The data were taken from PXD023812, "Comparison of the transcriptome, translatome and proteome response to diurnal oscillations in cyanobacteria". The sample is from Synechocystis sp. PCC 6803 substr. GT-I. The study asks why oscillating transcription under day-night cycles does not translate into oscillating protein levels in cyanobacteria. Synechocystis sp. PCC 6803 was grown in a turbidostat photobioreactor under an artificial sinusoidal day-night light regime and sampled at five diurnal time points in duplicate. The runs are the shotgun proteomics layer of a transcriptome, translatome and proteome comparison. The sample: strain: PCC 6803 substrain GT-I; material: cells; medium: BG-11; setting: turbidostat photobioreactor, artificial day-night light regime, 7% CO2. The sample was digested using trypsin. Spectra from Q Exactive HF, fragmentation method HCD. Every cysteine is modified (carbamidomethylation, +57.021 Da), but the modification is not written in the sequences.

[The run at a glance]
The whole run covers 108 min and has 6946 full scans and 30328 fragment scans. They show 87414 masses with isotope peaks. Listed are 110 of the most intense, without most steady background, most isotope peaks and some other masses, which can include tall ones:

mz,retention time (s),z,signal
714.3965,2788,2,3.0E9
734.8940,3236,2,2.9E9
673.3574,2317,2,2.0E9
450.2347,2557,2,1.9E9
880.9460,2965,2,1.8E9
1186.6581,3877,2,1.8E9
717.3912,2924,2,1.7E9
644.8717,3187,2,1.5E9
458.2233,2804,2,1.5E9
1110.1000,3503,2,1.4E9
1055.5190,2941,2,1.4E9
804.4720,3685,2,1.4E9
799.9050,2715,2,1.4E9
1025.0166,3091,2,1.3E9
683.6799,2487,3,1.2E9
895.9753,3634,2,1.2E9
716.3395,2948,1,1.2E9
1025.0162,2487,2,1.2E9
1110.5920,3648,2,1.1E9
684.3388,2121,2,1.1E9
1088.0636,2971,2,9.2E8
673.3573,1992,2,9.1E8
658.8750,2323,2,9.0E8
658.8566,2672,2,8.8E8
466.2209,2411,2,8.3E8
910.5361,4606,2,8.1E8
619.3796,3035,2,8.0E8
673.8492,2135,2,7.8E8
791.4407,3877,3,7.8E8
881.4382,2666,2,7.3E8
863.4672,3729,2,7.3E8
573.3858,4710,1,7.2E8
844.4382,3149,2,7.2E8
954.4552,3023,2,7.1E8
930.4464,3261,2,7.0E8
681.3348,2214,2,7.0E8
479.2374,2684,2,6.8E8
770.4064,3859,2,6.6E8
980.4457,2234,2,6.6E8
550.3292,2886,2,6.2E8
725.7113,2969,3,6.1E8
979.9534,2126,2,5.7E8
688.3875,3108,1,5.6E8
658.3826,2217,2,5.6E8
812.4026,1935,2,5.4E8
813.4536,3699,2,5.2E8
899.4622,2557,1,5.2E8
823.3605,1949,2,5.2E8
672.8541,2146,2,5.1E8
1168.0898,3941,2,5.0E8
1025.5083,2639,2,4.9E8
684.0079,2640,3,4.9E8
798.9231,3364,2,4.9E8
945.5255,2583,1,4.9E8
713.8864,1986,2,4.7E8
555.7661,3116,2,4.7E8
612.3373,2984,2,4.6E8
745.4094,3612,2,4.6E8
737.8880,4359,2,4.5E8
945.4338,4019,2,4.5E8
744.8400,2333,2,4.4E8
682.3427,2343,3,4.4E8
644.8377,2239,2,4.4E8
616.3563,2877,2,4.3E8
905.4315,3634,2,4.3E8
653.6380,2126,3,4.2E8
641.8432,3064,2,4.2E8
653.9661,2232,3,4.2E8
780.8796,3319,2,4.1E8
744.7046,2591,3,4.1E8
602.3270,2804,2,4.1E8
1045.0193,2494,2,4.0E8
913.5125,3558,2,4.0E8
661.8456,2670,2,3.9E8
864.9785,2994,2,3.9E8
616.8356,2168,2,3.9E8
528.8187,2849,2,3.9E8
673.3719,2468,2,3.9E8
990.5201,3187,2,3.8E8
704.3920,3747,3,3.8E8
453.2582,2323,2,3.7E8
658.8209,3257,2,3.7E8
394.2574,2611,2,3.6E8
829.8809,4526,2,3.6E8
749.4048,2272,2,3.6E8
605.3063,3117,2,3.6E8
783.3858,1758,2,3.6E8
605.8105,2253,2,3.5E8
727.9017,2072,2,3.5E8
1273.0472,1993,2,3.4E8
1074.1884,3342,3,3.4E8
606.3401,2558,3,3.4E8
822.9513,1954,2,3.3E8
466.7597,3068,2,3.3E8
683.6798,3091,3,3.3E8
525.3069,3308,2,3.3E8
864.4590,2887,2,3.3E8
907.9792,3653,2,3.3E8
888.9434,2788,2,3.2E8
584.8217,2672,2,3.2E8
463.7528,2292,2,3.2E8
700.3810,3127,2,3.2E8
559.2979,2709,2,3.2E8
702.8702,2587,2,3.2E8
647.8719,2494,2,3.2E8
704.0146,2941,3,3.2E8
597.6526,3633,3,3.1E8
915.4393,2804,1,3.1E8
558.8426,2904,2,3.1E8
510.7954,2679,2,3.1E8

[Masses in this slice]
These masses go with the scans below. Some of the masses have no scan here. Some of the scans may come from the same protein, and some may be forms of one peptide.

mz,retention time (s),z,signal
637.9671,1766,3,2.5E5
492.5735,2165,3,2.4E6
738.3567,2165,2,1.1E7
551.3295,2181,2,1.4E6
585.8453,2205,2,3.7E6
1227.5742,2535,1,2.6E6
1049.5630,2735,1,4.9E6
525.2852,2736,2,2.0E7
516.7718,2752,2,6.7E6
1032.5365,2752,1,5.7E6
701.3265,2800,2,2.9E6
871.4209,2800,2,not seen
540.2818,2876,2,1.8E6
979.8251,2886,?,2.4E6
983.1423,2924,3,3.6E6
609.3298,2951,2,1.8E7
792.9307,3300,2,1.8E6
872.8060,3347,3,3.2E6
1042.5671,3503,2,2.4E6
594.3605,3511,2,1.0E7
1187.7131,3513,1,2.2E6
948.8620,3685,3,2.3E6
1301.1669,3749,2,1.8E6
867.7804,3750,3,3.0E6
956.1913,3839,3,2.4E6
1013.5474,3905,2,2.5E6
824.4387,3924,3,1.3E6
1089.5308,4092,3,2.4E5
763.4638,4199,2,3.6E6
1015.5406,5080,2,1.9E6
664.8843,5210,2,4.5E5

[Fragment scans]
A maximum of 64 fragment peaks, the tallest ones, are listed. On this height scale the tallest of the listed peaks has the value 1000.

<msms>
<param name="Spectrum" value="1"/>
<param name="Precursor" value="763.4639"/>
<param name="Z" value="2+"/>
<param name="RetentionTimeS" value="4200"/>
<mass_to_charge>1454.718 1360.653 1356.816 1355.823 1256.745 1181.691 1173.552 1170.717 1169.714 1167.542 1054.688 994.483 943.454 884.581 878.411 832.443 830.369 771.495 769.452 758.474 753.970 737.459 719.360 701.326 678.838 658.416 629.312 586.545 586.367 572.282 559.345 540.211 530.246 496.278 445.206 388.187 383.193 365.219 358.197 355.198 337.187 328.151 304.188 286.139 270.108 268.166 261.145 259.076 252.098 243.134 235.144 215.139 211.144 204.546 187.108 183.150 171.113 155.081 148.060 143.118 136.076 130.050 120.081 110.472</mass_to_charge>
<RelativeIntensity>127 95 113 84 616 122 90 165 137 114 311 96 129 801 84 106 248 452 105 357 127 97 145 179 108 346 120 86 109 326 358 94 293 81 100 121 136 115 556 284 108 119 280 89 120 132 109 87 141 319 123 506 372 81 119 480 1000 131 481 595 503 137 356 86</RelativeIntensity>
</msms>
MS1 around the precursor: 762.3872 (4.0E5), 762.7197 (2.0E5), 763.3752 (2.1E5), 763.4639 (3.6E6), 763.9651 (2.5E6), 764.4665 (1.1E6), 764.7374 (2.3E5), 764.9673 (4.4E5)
Top hit: AVVSDGILLVGELLK 99%
Protein: Sll0064 protein (sll0064, Q55146)
Peak assignments:
ion	m/z
b2	171.11
y8	884.58
y12	1256.75
a2	143.12
y7	771.50
y5	559.35
y6	658.42
y10	1054.69
y11 isotope	1170.72
y11	1169.71
y13 isotope	1356.82
int DGI	286.14
y13	1355.82
Probably mixed in: YVPETLMPALTELEEAYYR (3+), giving y4 572.28, y5 701.33, y6 830.37, y7 943.45, y12 1454.72

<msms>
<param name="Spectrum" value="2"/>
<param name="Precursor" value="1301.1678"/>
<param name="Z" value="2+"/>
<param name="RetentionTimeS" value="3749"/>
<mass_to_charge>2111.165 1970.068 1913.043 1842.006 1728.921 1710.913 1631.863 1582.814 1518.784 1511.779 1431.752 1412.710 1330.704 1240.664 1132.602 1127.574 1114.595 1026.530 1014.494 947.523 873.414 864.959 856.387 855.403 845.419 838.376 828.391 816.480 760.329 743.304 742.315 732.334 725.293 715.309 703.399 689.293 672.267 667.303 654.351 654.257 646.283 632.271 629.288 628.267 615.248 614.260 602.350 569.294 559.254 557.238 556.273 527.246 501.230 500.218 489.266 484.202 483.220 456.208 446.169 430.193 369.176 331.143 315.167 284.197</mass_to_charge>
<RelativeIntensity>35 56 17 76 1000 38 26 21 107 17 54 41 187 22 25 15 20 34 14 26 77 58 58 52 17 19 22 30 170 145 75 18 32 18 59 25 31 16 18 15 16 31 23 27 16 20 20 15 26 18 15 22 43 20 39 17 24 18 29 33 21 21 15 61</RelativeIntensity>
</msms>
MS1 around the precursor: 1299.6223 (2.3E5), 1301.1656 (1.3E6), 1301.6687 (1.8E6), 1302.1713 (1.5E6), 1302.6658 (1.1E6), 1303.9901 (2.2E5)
Top hit: NSLDAMGAIPISTPTGQMITLGDVAK 99%
Protein: Cation or drug efflux system protein (slr0794, Q55935)
Peak assignments:
ion	m/z
y17	1728.92
y13	1330.70
b8	760.33
b8-17	743.30
y15	1518.78
b9	873.41
y18	1842.01
b8-18	742.32
y7	703.40
b9-17	856.39
y17^2+	864.96
y20	1970.07
y14	1431.75
b9-18	855.40
b5	501.23
y5	489.27
y17-18	1710.91
b4	430.19
b7-17	672.27
b6	632.27
y8	816.48
y9	947.52
y16	1631.86
b7	689.29
y11	1132.60
b5-18	483.22
int AMGA	331.14
y11-18	1114.60
y6	602.35
b6-18	614.26
a8	732.33
a9	845.42
y19	1913.04
b5-17	484.20
b6-17	615.25
b3	315.17

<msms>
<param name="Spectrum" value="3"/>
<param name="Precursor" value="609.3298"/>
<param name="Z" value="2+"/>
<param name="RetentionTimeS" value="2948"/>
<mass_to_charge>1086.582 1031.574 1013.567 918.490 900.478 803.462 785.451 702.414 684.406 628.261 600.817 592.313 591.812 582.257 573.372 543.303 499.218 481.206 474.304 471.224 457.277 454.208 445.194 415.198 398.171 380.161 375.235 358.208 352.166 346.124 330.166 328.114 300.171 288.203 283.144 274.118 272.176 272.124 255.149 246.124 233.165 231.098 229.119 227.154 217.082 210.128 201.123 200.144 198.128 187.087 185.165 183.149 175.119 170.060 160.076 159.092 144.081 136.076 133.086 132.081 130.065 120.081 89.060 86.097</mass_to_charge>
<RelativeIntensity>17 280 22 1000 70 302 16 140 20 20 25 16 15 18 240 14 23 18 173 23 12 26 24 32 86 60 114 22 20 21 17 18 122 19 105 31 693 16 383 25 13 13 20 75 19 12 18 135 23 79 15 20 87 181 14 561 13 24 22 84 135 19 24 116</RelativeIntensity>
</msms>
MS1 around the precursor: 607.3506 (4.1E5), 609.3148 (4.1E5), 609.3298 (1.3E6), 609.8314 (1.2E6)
Top hit: WLDTEVVSLR 99%
Protein: Bifunctional arginine dihydrolase/ornithine cyclodeaminase ArgZ (argZ, P74535)
Peak assignments:
ion	m/z
y8	918.49
a2	272.18
immonium W	159.09
y7	803.46
y9	1031.57
y5	573.37
y4	474.30
y6	702.41
b2	300.17
immonium L/I	86.10
y3	375.24
y1	175.12
y8-18	900.48
b3	415.20
precursor-17^2+	600.82
int DTEV	445.19
y3-17	358.21
y9-18	1013.57
int DTE	346.12
y6-18	684.41
int LD	229.12
y2	288.20
int DT	217.08
int SL	201.12
int DTE-18	328.11
int LDT	330.17
y7-18	785.45
int TE	231.10
y4-17	457.28

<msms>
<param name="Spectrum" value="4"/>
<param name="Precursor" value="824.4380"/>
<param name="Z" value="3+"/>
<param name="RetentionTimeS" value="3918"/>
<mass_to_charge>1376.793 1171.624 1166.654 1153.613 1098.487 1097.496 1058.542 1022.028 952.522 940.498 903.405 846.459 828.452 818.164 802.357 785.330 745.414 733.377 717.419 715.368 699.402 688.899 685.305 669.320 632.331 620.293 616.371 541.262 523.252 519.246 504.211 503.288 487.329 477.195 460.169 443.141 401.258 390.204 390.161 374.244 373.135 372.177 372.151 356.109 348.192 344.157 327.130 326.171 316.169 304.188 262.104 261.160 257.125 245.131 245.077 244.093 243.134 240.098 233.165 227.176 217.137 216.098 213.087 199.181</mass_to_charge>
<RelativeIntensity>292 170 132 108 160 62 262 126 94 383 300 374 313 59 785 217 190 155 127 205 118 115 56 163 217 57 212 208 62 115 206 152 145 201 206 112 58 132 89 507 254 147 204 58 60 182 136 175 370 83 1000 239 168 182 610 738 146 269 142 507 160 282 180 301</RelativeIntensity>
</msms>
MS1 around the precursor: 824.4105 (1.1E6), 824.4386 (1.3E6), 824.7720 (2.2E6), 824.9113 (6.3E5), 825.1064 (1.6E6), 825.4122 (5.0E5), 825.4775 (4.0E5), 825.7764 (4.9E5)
Top hit: MIAIYPGSFDPITLGHLDIIER 90%
Protein: Phosphopantetheine adenylyltransferase (coaD, Q55435)
Peak assignments:
ion	m/z
y17^2+	940.50
b3	316.17
y12	1376.79
b2	245.13
a2	217.14
y10	1166.65
y18^2+	1022.03
y12^2+	688.90
y8	952.52

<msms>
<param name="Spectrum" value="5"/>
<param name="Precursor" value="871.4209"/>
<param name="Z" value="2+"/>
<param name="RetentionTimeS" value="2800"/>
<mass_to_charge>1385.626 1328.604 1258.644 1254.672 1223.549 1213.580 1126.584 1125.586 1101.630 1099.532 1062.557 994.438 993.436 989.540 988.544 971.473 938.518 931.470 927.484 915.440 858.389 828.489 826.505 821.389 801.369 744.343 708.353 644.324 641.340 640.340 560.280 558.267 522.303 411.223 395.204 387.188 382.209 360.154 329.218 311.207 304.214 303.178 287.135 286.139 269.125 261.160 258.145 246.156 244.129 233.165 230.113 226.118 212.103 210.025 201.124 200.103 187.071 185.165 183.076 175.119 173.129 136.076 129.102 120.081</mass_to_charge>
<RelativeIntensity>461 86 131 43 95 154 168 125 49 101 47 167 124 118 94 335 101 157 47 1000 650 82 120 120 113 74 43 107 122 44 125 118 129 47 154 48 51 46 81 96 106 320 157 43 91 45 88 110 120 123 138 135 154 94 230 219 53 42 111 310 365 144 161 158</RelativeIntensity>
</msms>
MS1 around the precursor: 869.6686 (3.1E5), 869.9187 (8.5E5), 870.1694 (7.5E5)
Top hit: VGSIGDNQLGGWYGYR 99%
Protein: Cell-cell signaling protein, C-factor (csgA, P73688)
Peak assignments:
ion	m/z
y7	858.39
y12	1385.63
y8	971.47
y1	175.12
a2	129.10
y10	1213.58
y3	395.20
immonium Y	136.08
b3-18	226.12
b3	244.13
y4	558.27
y6	801.37
y9	1099.53
int GSI	258.15
y11	1328.60
y5	744.34
int IGD	286.14

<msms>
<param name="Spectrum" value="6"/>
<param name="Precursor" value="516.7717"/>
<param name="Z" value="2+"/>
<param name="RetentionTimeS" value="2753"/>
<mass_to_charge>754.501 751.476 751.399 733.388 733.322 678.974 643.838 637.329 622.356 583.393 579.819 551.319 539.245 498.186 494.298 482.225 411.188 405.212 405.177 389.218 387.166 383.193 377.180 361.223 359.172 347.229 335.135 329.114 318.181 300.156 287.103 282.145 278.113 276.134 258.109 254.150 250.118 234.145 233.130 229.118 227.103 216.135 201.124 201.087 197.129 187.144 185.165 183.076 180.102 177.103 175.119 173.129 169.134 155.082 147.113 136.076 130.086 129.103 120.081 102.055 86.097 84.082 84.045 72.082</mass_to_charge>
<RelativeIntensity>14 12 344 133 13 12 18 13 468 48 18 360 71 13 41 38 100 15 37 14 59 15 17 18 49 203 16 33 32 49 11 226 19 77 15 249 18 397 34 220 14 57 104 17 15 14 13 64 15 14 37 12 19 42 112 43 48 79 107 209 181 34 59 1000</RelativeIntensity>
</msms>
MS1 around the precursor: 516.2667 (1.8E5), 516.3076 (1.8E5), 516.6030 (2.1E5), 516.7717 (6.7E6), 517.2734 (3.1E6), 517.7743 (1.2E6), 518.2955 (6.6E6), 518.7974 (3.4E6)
Top hit: [-17.0265]-QAVEAGFISK 99%
Protein: Bifunctional arginine dihydrolase/ornithine cyclodeaminase ArgZ (argZ, P74535)
Peak assignments:
ion	m/z
immonium V	72.08
y6	622.36
y2	234.15
y5	551.32
y7	751.40
a3	254.15
b3	282.15
int VE	229.12
immonium E	102.06
y3	347.23
immonium L/I	86.10
y7-18	733.39
y1	147.11
immonium F	120.08
int IS	201.12
b4	411.19
y1-18	129.10
int AGF	276.13
b6	539.25
b2	183.08
a1	84.05
y2-18	216.14
int AVE	300.16
y1-17	130.09
a2	155.08
y4	494.30
b5	482.23
int EAGF	405.18
immonium K-17	84.08
int GFI	318.18
int EA	201.09
int EAG	258.11
int GFIS	405.21
a4	383.19
int AGFI	389.22
int IS-28	173.13

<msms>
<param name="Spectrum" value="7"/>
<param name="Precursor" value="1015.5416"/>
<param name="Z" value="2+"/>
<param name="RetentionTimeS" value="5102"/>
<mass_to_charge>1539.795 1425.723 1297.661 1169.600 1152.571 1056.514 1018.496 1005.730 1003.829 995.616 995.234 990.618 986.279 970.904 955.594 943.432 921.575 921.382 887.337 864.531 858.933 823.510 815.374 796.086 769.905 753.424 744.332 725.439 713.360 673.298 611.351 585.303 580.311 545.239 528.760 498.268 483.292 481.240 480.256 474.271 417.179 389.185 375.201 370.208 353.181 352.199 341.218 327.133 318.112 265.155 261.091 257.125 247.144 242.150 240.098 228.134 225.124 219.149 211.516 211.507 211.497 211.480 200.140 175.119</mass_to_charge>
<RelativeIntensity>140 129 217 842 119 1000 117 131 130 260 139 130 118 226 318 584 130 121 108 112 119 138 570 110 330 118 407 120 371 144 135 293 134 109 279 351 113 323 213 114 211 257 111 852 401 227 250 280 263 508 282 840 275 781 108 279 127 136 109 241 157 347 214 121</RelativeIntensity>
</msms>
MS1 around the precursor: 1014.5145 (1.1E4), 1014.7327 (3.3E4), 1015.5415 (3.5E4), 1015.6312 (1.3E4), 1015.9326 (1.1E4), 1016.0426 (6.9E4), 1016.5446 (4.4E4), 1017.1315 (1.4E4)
Top hit: MEGVQQAAQLIQQLQVFV 99%
Protein: Thioredoxin-like protein slr0233 (slr0233, P52232)
Peak assignments:
ion	m/z
b10	1056.51
int IQQ	370.21
b11	1169.60
b9	943.43
b8	815.37
y2	265.16
b7	744.33
int QQLQ	498.27
b2	261.09
y2-18	247.14
b3	318.11
a4	389.19
int LQV	341.22
b12	1297.66
b4	417.18
b6	673.30
b13	1425.72
b11-17	1152.57
y4-18	474.27
int QLIQ	483.29
int QVF	375.20
b5	545.24

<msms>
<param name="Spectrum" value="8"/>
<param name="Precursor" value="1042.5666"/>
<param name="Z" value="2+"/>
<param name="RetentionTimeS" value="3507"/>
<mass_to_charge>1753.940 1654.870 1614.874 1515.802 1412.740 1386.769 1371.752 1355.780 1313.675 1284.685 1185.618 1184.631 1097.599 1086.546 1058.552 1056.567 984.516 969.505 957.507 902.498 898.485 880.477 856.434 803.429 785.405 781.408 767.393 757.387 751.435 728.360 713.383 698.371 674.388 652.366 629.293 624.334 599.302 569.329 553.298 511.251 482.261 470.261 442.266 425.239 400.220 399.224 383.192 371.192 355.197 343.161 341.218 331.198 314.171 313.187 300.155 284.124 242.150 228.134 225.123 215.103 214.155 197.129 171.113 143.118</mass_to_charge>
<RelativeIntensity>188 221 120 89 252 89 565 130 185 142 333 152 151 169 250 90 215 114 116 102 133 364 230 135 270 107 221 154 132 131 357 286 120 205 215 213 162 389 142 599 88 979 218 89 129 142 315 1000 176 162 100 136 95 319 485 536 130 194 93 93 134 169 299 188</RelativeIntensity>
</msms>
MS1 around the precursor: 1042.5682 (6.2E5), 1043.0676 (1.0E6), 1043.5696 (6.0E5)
Top hit: AVEAVVESLKPTFPADVQIA 99%
Protein: Cation or drug efflux system protein (slr0794, Q55935)
Peak assignments:
ion	m/z
b4	371.19
b5	470.26
int PADVQ	511.25
b13	1371.75
int PAD	284.12
b3	300.16
b6	569.33
b9-18	880.48
y7	713.38
y3-18	313.19
int PADV	383.19
b2	171.11
b7	698.37
b8	785.41
y10	1058.55
b8-18	767.39
b16	1654.87
a5	442.27
int PTFPAD	629.29
int PADVQI	624.33
int VQ	228.13
a2	143.12
b17	1753.94
y6-17	599.30
int DVQ	343.16
int VEAV	399.22
y3	331.20
int QI-28	214.16
b9	898.49
int QI	242.15
y15	1614.87
y18^2+	957.51
int VQI	341.22
y3-17	314.17
int DV	215.10
y14	1515.80
y13	1386.77

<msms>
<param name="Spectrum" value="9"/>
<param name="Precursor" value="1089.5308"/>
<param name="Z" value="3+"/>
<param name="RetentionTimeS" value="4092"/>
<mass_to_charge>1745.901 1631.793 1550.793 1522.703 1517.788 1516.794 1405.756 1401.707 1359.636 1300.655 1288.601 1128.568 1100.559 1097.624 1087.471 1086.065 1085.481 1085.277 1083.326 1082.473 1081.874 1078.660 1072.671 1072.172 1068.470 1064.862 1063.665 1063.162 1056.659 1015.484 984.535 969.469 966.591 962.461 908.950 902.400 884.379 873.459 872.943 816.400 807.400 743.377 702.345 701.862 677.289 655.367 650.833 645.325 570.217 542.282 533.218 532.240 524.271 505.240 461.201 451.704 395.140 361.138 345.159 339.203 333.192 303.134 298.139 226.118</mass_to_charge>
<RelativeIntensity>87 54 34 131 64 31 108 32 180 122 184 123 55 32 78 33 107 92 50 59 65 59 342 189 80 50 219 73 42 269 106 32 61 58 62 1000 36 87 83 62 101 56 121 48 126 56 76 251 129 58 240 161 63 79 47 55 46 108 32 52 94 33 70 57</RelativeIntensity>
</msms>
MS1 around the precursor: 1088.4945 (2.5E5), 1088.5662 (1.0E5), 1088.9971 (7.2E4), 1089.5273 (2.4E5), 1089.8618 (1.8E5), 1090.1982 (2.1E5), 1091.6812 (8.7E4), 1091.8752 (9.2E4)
Top hit: PAEYALGPYQPITTELYACILPQGDGDWK 99%
Protein: Sll0064 protein (sll0064, Q55146)
Peak assignments:
ion	m/z
y8	902.40
y9	1015.48
b6	645.33
y11	1288.60
y12	1359.64
b5	532.24
y13	1522.70
int PQGDGD	570.22
y6	677.29
y10	1128.57
b12	1300.66
b7	702.35
y2	333.19
y4	505.24
b3	298.14
int PITTE	542.28
b9	962.46
int QP	226.12
int PITTEL	655.37
y8^2+	451.70
b15	1631.79
int QPI	339.20
b4	461.20
int YAC	395.14
b13	1401.71
int ACI	345.16

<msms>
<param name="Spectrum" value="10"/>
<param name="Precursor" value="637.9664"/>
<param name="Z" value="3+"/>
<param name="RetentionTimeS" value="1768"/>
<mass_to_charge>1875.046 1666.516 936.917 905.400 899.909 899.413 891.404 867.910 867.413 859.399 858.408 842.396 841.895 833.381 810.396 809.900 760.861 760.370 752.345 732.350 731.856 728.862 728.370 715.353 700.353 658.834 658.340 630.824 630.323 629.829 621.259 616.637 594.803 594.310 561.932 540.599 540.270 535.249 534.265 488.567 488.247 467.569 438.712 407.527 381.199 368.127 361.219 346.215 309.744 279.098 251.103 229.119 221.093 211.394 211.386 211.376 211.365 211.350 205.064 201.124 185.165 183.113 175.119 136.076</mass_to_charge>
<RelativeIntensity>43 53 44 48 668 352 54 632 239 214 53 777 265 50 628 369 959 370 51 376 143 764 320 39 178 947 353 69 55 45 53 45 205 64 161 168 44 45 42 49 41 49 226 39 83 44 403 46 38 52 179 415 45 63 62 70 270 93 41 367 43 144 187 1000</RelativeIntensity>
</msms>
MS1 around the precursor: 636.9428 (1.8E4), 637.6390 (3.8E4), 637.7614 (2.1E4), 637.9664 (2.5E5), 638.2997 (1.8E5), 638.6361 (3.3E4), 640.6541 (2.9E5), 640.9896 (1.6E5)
Top hit: IDYGM[+15.9949]GANVVN[+0.9840]REDVSR 95%
Protein: Cation or drug efflux system protein (slr0794, Q55935)
Peak assignments:
ion	m/z
immonium Y	136.08
y14^2+	760.86
y12^2+	658.83
y15^2+	842.40
y14-64^2+	728.86
y16^2+	899.91
y16-64^2+	867.91
y15-64^2+	810.40
b2	229.12
y3	361.22
y13^2+	732.35
a2	201.12
y7^2+	438.71
y7-17	859.40
y10^2+	594.80
y1	175.12
int DY-28	251.10
y13-64^2+	700.35
y15^3+	561.93
y6^2+	381.20
y11^2+ isotope	630.82
y11^2+	630.32
y7-18	858.41
int DY	279.10
y14-17^2+	752.35
y15-18^2+	833.38
int YG	221.09
precursor-64^3+	616.64
int YGM[+15.9949]	368.13
y8^2+	488.25
int GM[+15.9949]	205.06

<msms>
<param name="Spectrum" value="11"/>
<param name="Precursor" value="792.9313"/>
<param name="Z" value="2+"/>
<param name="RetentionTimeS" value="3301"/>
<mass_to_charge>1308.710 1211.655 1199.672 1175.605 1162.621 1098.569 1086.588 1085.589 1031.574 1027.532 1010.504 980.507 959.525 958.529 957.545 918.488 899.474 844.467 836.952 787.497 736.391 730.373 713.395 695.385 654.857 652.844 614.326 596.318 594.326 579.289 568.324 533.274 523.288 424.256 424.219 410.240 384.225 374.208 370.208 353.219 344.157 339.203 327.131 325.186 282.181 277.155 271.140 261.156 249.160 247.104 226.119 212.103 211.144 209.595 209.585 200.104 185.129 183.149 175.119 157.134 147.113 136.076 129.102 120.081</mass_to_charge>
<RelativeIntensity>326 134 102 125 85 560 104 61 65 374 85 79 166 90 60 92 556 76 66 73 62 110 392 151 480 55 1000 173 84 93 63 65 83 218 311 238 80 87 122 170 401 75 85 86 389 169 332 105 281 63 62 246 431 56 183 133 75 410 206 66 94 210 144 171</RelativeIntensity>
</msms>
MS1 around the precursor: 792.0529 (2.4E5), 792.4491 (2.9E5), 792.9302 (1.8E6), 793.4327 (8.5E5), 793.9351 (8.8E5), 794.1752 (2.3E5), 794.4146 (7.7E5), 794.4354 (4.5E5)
Top hit: IYPLAQWVPVQDR 99%
Protein: Sll0064 protein (sll0064, Q55146)
Peak assignments:
ion	m/z
y5	614.33
y9	1098.57
y7	899.47
y11^2+	654.86
int PL	211.14
int PL-28	183.15
y6	713.40
int PLA	282.18
y8	1027.53
y11	1308.71
a2	249.16
int PLAQ	410.24
int VPVQ	424.26
immonium Y	136.08
y1	175.12
y5-18	596.32
b2	277.16
y6-18	695.39
y10	1211.66
int AQ	200.10
b3	374.21
int PVQ	325.19
y8-17	1010.50
int LA	185.13
int LA-28	157.13
y12^2+	736.39

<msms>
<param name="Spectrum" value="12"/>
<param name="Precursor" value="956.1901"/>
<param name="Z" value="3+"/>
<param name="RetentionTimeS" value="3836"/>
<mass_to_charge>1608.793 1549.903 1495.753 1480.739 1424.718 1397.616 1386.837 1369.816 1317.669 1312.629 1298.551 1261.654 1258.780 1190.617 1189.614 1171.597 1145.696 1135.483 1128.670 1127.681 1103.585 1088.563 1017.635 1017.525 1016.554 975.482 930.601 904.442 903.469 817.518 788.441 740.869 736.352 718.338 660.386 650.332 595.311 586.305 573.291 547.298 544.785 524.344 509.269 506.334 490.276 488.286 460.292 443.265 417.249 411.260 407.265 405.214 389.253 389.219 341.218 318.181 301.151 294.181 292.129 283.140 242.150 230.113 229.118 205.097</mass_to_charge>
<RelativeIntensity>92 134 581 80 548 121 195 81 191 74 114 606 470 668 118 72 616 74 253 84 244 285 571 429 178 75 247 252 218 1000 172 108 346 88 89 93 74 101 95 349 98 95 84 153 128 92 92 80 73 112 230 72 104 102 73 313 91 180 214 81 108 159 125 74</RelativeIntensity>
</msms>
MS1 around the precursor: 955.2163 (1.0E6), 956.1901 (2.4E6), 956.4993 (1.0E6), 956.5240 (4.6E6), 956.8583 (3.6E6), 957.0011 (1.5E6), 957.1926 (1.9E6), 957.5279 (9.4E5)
Top hit: IDTDKYPAIATQYQIQSLPTLVLFK 99%
Protein: Thioredoxin-like protein slr0233 (slr0233, P52232)
Peak assignments:
ion	m/z
y7	817.52
y10	1145.70
y9	1017.64
y11	1258.78
b9	1017.53
b6	736.35
b10	1088.56
y10-17	1128.67
b8	904.44
y8	930.60
y3	407.27
int QY	292.13
y12	1386.84
b12	1317.67
y2	294.18
int TQ	230.11
y4	506.33
y13	1549.90
b2	229.12
b11	1189.61
int PTLV	411.26
b13^2+	740.87
int QI	242.15
y3-18	389.25
int KYP	389.22
b11-18^2+	586.31
b10^2+	544.79
int PTLVL	524.34
b5	573.29
b12-18^2+	650.33
b14	1608.79
int ATQ	301.15
b6-18	718.34
b9^2+	509.27
y10-18	1127.68
y12-17	1369.82
int ATQ-18	283.14
b13	1480.74
b11^2+	595.31
int YQI	405.21
b11-18	1171.60
Probably mixed in: FGLVAYASSLDQIGPFAR (2+), giving b2 205.10, b3 318.18, b4 417.25, b5 488.29, y4 490.28, y5 547.30, y6 660.39, y7 788.44, y8 903.47, y9 1016.55, y10 1103.59, y11 1190.62, y12 1261.65, y13 1424.72, y14 1495.75

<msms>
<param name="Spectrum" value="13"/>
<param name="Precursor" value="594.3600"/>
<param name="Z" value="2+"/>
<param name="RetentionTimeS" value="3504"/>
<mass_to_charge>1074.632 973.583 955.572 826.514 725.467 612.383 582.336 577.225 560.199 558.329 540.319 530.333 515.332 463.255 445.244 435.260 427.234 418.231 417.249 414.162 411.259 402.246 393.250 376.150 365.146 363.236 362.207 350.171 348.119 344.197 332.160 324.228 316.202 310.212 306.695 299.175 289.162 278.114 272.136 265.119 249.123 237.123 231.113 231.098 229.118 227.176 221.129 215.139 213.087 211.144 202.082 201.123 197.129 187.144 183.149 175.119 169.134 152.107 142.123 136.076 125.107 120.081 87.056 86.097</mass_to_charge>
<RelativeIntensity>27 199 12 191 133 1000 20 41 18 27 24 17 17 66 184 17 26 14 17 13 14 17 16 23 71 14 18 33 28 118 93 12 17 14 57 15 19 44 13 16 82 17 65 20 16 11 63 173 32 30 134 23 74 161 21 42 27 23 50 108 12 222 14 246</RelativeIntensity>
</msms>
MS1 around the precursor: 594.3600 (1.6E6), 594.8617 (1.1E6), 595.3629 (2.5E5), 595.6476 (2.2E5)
Top hit: LTFTIPLINR 99%
Protein: 6-phosphogluconolactonase (pgl, P74618)
Peak assignments:
ion	m/z
y5	612.38
immonium L/I	86.10
immonium F	120.08
y8	973.58
y7	826.51
b4-18	445.24
b2	215.14
a2	187.14
y6	725.47
b3-18	344.20
int TFT-18	332.16
int TF	249.12
b2-18	197.13
b4	463.26
int TF-18	231.11
int TF-28	221.13
y5^2+	306.70
y1	175.12
int TFT	350.17
int IP	211.14
y9	1074.63
b5-18	558.33
int IP-28	183.15
y2	289.16
b3	362.21
y3	402.25
y4	515.33
a4	435.26
y6^2+	363.24
immonium N	87.06
y2-17	272.14
y8-18	955.57
int IPL	324.23
int LI	227.18

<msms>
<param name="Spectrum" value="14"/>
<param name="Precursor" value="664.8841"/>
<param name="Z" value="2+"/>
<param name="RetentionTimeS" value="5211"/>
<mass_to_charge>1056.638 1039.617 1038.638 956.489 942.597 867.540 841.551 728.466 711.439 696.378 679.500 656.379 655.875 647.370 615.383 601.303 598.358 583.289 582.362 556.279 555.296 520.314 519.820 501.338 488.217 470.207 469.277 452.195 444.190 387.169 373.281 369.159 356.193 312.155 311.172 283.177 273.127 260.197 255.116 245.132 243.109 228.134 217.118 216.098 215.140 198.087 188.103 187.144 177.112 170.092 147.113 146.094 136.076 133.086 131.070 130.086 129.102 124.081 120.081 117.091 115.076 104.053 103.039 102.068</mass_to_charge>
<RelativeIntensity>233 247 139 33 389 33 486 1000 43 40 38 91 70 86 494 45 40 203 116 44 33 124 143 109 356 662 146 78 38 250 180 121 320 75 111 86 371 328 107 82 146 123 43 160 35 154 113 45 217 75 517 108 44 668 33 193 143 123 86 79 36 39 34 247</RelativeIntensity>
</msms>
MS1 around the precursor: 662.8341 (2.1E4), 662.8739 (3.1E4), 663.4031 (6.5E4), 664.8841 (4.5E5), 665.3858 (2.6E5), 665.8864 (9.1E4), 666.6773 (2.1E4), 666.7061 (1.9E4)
Top hit: [+27.9949]-MLNTLLNQILK 80%
Protein: Cation or drug efflux system protein (slr0794, Q55935), if the peptide is right
Peak assignments:
ion	m/z
y6	728.47
b4-18	470.21
y1	147.11
y5	615.38
y7	841.55
y8	942.60
b2	273.13
b4	488.22
y2	260.20
int LNQ	356.19
b3	387.17
y9-17	1039.62
y9	1056.64
b5-18	583.29
y1-17	130.09
y3	373.28
int NT	216.10
int NT-18	198.09
int LLNQ	469.28
int NQ	243.11
y1-18	129.10
y9-18^2+	519.82
y9-18	1038.64
y9-17^2+	520.31
int LN	228.13
b3-18	369.16
int NT-28	188.10
y4	501.34
b2-18	255.12
precursor-18^2+ isotope	656.38
a2	245.13
precursor-18^2+	655.88
b5	601.30
int TL-28	187.14
y6-17	711.44
y5-17	598.36
b6-18	696.38
immonium M	104.05
int TL	215.14
b8	956.49

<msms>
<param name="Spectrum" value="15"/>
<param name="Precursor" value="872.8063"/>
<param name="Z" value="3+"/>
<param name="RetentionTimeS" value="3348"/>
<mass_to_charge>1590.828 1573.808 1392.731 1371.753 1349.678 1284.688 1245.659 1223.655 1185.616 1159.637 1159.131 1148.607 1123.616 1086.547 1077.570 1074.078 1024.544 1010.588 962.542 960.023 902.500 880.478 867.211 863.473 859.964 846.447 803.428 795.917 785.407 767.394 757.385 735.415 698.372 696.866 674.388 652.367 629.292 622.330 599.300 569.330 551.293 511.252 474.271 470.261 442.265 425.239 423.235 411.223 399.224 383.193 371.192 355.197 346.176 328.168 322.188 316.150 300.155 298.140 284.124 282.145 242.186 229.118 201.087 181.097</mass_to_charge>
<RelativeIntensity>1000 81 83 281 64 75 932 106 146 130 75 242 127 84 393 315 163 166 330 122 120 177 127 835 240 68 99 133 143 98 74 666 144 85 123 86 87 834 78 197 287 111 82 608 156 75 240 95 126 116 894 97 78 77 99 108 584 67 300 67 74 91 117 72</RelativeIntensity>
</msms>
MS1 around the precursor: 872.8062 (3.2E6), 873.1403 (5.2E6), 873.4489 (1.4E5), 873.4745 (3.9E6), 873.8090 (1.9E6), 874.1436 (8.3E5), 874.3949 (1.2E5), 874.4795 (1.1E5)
Against scan 8, this peptide measures about 532.28 Da heavier. Recurring here: scan 8's b3, b4, b5, b6, b7, b8 and b13. Moved by the same mass, divided by the ion's charge: that scan's y3 to 863.47 (y7 here), y7 to 1245.66 (y11 here), y10 to 1590.83 (y14 here), y18^2+ to 1223.66 (y22^2+ here).
Top hit: AVEAVVESLKPTFPADVQIAQTFR 99%
Protein: Cation or drug efflux system protein (slr0794, Q55935)
Peak assignments:
ion	m/z
y14	1590.83
y11	1245.66
b4	371.19
y7	863.47
y5	622.33
y6	735.42
b5	470.26
b3	300.16
y9	1077.57
y8	962.54
y19^2+	1074.08
int PAD	284.12
y4	551.29
b13	1371.75
y10	1148.61
y3	423.24
y15^2+	859.96
b6	569.33
b9-18	880.48
y18^2+	1024.54
a5	442.27
b7	698.37
b8	785.41
y14^2+	795.92
y21^2+ isotope	1159.64
int VEAV	399.22
y17^2+	960.02
int EA	201.09
int PADV	383.19
int PADVQ	511.25
int VES	316.15
y22^2+	1223.66
y2	322.19
b8-18	767.39
int VE	229.12
int PTFPAD	629.29
y12^2+	696.87
y12	1392.73
int KPTF	474.27
y14-17	1573.81
int PTF	346.18
int PTF-18	328.17
y21^2+	1159.13
int LK	242.19
y7-17	846.45
int VES-18	298.14
b3-18	282.15

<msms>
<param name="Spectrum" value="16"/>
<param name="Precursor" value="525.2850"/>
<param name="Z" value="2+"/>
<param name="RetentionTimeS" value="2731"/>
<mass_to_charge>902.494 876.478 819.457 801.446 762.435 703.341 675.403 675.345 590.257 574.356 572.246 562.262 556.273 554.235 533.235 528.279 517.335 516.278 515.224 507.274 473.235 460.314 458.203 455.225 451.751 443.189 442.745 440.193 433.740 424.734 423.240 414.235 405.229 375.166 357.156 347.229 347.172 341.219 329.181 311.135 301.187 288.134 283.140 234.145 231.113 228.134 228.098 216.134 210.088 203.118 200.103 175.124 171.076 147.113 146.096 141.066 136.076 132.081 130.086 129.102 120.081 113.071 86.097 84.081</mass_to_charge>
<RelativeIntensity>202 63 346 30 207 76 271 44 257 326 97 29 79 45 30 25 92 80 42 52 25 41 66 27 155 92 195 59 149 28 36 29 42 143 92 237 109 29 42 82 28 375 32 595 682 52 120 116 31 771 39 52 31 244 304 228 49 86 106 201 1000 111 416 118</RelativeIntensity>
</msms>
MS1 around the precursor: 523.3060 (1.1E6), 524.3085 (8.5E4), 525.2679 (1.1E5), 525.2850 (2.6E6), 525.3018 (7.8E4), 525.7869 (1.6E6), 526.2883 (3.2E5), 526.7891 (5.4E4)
Against scan 6, this peptide measures about 17.03 Da heavier. Shared peaks include that scan's y1, y2 and y3. Moved by the same mass: that scan's b2 to 200.10, b6 to 556.27.
Top hit: QAVEAGFISK 95%
Protein: Bifunctional arginine dihydrolase/ornithine cyclodeaminase ArgZ (argZ, P74535)
Peak assignments:
ion	m/z
immonium F	120.08
y2	234.15
immonium L/I	86.10
y1	147.11
y3	347.23
y1-18	129.10
immonium K-17	84.08
y2-18	216.13
y1-17	130.09
precursor-18^2+	516.28
b6	556.27
b7	703.34
a7	675.35
b2	200.10
a6	528.28

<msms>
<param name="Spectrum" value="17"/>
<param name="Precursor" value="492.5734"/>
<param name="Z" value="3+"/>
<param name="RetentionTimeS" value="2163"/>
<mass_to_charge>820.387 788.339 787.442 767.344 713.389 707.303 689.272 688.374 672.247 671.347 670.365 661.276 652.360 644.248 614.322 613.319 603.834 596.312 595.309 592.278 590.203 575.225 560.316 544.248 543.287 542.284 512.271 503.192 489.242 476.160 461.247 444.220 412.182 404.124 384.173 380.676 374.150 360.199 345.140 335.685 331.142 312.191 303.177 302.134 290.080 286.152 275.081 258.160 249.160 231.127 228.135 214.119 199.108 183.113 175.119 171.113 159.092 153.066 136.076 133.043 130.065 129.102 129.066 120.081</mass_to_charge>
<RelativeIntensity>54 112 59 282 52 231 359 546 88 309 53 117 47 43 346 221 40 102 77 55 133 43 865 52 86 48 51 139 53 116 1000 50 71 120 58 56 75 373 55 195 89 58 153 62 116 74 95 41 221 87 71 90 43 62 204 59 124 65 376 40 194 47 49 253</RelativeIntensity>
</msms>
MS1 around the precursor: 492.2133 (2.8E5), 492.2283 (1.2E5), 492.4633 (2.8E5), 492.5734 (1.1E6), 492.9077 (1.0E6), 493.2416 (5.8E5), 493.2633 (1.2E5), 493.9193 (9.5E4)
Top hit: VNCEWVQVTGQR 99%
Protein: Bifunctional arginine dihydrolase/ornithine cyclodeaminase ArgZ (argZ, P74535)
Peak assignments:
ion	m/z
y4	461.25
y5	560.32
y6	688.37
y3	360.20
b5	689.27
y6-17	671.35
y1	175.12
y6-18^2+	335.69
y2	303.18
b4	503.19
int NCEW	590.20
immonium W	159.09
int NCE	404.12
a5	661.28
int CEW	476.16
int CE	290.08
b6	788.34
int NC	275.08
b2	214.12
b5-17	672.25
y4^2+	231.13
y5-17	543.29
b3	374.15
y2-17	286.15
int VQ	228.14
y7	787.44
y6-18	670.37
y4-17	444.22
int CEWV	575.23
immonium C(cam)	133.04

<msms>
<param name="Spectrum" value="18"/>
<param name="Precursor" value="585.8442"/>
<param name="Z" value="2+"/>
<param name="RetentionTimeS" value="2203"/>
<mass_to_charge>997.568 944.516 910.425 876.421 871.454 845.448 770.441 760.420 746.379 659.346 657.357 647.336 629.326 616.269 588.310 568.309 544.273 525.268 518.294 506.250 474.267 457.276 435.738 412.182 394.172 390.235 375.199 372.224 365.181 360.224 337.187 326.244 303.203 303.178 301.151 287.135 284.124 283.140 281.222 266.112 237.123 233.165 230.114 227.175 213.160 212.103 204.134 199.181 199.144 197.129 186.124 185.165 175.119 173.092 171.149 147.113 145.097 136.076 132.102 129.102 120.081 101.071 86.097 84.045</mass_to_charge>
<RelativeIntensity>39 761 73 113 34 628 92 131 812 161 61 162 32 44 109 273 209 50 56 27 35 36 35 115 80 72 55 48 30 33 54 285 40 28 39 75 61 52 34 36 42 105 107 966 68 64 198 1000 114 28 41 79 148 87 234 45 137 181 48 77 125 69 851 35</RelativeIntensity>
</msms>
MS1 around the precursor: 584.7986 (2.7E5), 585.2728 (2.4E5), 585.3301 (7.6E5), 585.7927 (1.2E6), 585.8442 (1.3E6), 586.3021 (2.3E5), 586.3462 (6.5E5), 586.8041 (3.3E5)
Top hit: LIVVSANVAER 99%
Protein: Cation or drug efflux system protein (slr0794, Q55935)
Peak assignments:
ion	m/z
a2	199.18
b2	227.18
immonium L/I	86.10
y7	746.38
y9	944.52
y8	845.45
b3	326.24
int VV-28	171.15
y6	659.35
y1	175.12
int VV	199.14
y5	588.31
int IV-28	185.17
y2-17	287.14
int IV	213.16
y3	375.20
immonium E-18	84.05
y4	474.27
y7-17^2+	365.18

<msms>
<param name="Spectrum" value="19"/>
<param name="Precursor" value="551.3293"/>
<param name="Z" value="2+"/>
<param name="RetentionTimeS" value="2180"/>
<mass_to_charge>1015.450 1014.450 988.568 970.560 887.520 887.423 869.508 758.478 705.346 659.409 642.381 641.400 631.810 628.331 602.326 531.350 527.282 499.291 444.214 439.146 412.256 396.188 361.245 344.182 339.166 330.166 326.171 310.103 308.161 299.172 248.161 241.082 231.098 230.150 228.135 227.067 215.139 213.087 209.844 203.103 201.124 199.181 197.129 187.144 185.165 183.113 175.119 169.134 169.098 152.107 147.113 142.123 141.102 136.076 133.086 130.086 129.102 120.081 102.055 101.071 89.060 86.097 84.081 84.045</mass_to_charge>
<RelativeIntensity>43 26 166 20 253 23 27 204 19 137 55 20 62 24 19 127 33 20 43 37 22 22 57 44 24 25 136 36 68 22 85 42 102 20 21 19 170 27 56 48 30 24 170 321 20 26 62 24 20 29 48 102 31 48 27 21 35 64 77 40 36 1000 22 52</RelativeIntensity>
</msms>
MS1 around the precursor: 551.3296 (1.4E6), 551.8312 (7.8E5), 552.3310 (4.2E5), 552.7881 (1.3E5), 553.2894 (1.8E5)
Top hit: ITEVQGLITK 99%
Protein: Sll1025 protein (sll1025, P72924)
Peak assignments:
ion	m/z
immonium L/I	86.10
a2	187.14
y8	887.52
y7	758.48
b2	215.14
b2-18	197.13
y9	988.57
y6	659.41
b3-18	326.17
y5	531.35
int TE	231.10
y2	248.16
immonium E	102.06
y3	361.25
y6-17	642.38
immonium E-18	84.05
int TE-28	203.10
y1	147.11
b3	344.18
immonium Q	101.07
y1-18	129.10
y8-18	869.51
int TE-18	213.09
int TEV	330.17
b6	628.33
int QGL	299.17
immonium K-17	84.08
int QGLI	412.26
int VQ	228.14
y1-17	130.09
y9-18	970.56
y2-18	230.15
y6-18	641.40

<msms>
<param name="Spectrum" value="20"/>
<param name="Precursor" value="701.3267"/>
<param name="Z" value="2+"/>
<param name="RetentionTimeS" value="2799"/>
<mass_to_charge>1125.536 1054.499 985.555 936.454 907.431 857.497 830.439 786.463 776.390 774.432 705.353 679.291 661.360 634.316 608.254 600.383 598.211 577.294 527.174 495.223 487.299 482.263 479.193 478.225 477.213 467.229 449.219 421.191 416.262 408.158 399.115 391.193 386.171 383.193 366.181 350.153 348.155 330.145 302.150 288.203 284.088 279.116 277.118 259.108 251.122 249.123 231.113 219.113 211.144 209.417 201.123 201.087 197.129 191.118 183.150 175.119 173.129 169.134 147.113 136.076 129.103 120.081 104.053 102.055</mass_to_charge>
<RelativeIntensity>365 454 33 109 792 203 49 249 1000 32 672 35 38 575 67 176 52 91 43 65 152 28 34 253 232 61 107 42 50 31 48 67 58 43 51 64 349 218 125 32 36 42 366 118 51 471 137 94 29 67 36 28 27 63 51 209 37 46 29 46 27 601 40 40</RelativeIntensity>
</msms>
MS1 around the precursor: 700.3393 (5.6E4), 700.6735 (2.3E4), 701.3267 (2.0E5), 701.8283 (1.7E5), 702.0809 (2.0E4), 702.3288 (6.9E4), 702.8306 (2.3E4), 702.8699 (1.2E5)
Top hit: EFAFMAAGVSSER 99%
Protein: Bifunctional arginine dihydrolase/ornithine cyclodeaminase ArgZ (argZ, P74535)
Peak assignments:
ion	m/z
y8	776.39
y9	907.43
y7	705.35
immonium F	120.08
y6	634.32
a2	249.12
y10	1054.50
b2	277.12
y11	1125.54
b3	348.16
y4	478.23
b4-18	477.21
b3-18	330.15
y1	175.12
b2-18	259.11
int FA	219.11
y5	577.29
b5-18	608.25
y3	391.19
b4	495.22
int AFM	350.15
int FA-28	191.12
a4	467.23
int FM-28	251.12
int FAF	366.18
int FM	279.12
int AFMA	421.19
immonium M	104.05
a1	102.06
b6-18	679.29

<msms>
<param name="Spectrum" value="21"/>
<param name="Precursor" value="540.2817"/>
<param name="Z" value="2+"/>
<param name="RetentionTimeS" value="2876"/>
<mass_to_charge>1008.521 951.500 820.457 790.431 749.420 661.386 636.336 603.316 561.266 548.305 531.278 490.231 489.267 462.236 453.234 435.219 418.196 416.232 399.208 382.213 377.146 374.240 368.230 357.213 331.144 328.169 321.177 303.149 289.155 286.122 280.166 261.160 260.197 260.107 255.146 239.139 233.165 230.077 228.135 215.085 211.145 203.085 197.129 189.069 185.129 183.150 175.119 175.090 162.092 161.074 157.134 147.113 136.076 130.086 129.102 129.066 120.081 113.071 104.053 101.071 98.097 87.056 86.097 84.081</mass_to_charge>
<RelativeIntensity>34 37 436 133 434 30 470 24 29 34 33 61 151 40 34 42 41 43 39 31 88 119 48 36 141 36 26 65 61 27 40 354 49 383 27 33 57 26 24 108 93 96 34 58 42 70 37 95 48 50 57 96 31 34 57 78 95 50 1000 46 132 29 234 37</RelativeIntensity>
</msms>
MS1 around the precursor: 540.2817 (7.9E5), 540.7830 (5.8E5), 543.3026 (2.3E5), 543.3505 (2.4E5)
Top hit: AGMALFN[+0.9840]NLK 98%
Protein: Cation or drug efflux system protein (slr0794, Q55935)
Peak assignments:
ion	m/z
immonium M	104.05
y5	636.34
y7	820.46
y6	749.42
b3	260.11
int LF	261.16
immonium L/I	86.10
y4	489.27
b4	331.14
y3	374.24
y1	147.11
int MA	203.09
immonium F	120.08
int MA-28	175.09
int FN[+0.9840]N	377.15
b2	129.07
a4	303.15
int LFN[+0.9840]N	490.23
int GM	189.07
int LF-28	233.17
int AL-28	157.13
y1-18	129.10
int GM-28	161.07
y2	260.20
a2	101.07
int AL	185.13
y8	951.50
immonium K-17	84.08
y3-17	357.21
y1-17	130.09
y9	1008.52
precursor-18^2+	531.28
immonium N	87.06
int N[+0.9840]N	230.08
int NL	228.14

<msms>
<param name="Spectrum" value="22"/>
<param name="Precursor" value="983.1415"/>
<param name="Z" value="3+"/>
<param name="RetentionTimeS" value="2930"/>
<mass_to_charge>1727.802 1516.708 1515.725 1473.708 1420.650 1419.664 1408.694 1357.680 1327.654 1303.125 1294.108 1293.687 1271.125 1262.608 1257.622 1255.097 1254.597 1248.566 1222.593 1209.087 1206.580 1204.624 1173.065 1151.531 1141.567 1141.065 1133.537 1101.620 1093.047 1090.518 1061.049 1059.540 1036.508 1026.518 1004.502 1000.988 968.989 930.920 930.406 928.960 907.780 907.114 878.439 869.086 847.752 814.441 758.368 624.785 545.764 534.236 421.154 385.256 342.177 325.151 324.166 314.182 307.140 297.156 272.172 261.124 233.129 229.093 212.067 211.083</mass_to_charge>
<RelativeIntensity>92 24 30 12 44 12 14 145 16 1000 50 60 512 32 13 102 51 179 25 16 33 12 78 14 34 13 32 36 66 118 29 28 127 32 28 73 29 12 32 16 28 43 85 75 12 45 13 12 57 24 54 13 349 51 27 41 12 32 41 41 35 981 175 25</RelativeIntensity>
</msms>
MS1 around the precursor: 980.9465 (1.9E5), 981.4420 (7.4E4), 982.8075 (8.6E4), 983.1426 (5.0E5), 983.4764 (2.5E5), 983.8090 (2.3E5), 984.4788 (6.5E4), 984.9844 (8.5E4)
Top hit: NNIPYCLAGSIRDDGPLPDTEM[+15.9949]NLVR as its M+1 isotope 90%
Protein: Bifunctional arginine dihydrolase/ornithine cyclodeaminase ArgZ (argZ, P74535)
Peak assignments:
ion	m/z
y23^2+	1303.13
b2	229.09
y23-64^2+	1271.13
b3	342.18
b2-17	212.07
y12	1357.68
y19^2+	1036.51
y22^2+ isotope	1255.10
y7	878.44
y21^2+	1173.07
y23^3+	869.09
y18^2+	1000.99
y20^2+	1093.05
y12-64	1293.69
y9^2+	545.76
int PYC	421.15
b3-17	325.15
y22^2+	1254.60
y23-18^2+	1294.11
y7-64	814.44
int PY	261.12
a3	314.18
int PY-28	233.13
y21-64^2+ isotope	1141.57
y9-64	1026.52
y18-64^2+	968.99
y20-64^2+	1061.05
y19-64^2+	1004.50
b3-18	324.17
b2-18	211.08
y22-64^2+	1222.59
int IPYC	534.24
b17^2+	928.96
y21-64^2+	1141.07
precursor^2+	1473.71

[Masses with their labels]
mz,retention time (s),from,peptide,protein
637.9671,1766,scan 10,IDYGM[+15.9949]GANVVN[+0.9840]REDVSR,Cation or drug efflux system protein (Q55935)
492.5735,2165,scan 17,VNCEWVQVTGQR,argZ
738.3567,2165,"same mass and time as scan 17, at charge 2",VNCEWVQVTGQR,argZ
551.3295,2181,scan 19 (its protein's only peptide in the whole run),ITEVQGLITK,Sll1025 protein (P72924) (rests on one peptide)
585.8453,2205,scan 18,LIVVSANVAER,Cation or drug efflux system protein (Q55935)
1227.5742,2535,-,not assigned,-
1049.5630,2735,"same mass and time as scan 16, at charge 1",QAVEAGFISK,argZ
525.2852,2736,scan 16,QAVEAGFISK,argZ
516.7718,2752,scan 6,[-17.0265]-QAVEAGFISK,argZ
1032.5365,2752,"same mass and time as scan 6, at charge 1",[-17.0265]-QAVEAGFISK,argZ
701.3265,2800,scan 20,EFAFMAAGVSSER,argZ
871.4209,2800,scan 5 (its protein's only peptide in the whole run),VGSIGDNQLGGWYGYR,csgA (rests on one peptide)
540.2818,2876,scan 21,AGMALFN[+0.9840]NLK,Cation or drug efflux system protein (Q55935)
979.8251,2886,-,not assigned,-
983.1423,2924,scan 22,NNIPYCLAGSIRDDGPLPDTEM[+15.9949]NLVR as its M+1 isotope,argZ
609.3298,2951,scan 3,WLDTEVVSLR,argZ
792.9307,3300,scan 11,IYPLAQWVPVQDR,Sll0064 protein (Q55146)
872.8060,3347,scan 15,AVEAVVESLKPTFPADVQIAQTFR,Cation or drug efflux system protein (Q55935)
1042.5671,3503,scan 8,AVEAVVESLKPTFPADVQIA,Cation or drug efflux system protein (Q55935)
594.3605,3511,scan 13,LTFTIPLINR,pgl
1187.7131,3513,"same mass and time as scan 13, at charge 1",LTFTIPLINR,pgl
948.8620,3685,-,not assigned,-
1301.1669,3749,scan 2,NSLDAMGAIPISTPTGQMITLGDVAK,Cation or drug efflux system protein (Q55935)
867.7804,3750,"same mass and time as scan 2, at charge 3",NSLDAMGAIPISTPTGQMITLGDVAK,Cation or drug efflux system protein (Q55935)
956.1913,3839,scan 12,IDTDKYPAIATQYQIQSLPTLVLFK,slr0233
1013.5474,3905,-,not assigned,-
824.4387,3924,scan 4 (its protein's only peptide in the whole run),MIAIYPGSFDPITLGHLDIIER,coaD (rests on one peptide)
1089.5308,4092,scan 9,PAEYALGPYQPITTELYACILPQGDGDWK,Sll0064 protein (Q55146)
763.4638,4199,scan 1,AVVSDGILLVGELLK,Sll0064 protein (Q55146)
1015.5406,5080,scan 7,MEGVQQAAQLIQQLQVFV,slr0233
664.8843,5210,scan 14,[+27.9949]-MLNTLLNQILK (uncertain),"Cation or drug efflux system protein (Q55935), if the peptide is right"

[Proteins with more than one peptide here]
- Scans 1, 9 and 11: 3 peptides of Sll0064 protein (sll0064, Q55146). These scans cover residues 169-181, 195-209 and 214-242 of its 275 residues.
- Scans 2, 8, 10, 15, 18 and 21: 6 peptides of Cation or drug efflux system protein (slr0794, Q55935). These scans cover residues 307-330, 587-596 and 774-827 of its 1054 residues. Scan 14 may belong here too.
- Scans 3, 6, 16, 17, 20 and 22: 5 peptides of Bifunctional arginine dihydrolase/ornithine cyclodeaminase ArgZ (argZ, P74535). These scans cover residues 151-160, 392-403, 457-469, 573-582 and 591-616 of its 705 residues.
- Scans 7 and 12: 2 peptides of Thioredoxin-like protein slr0233 (slr0233, P52232). These scans cover residues 56-80 and 88-105 of its 105 residues.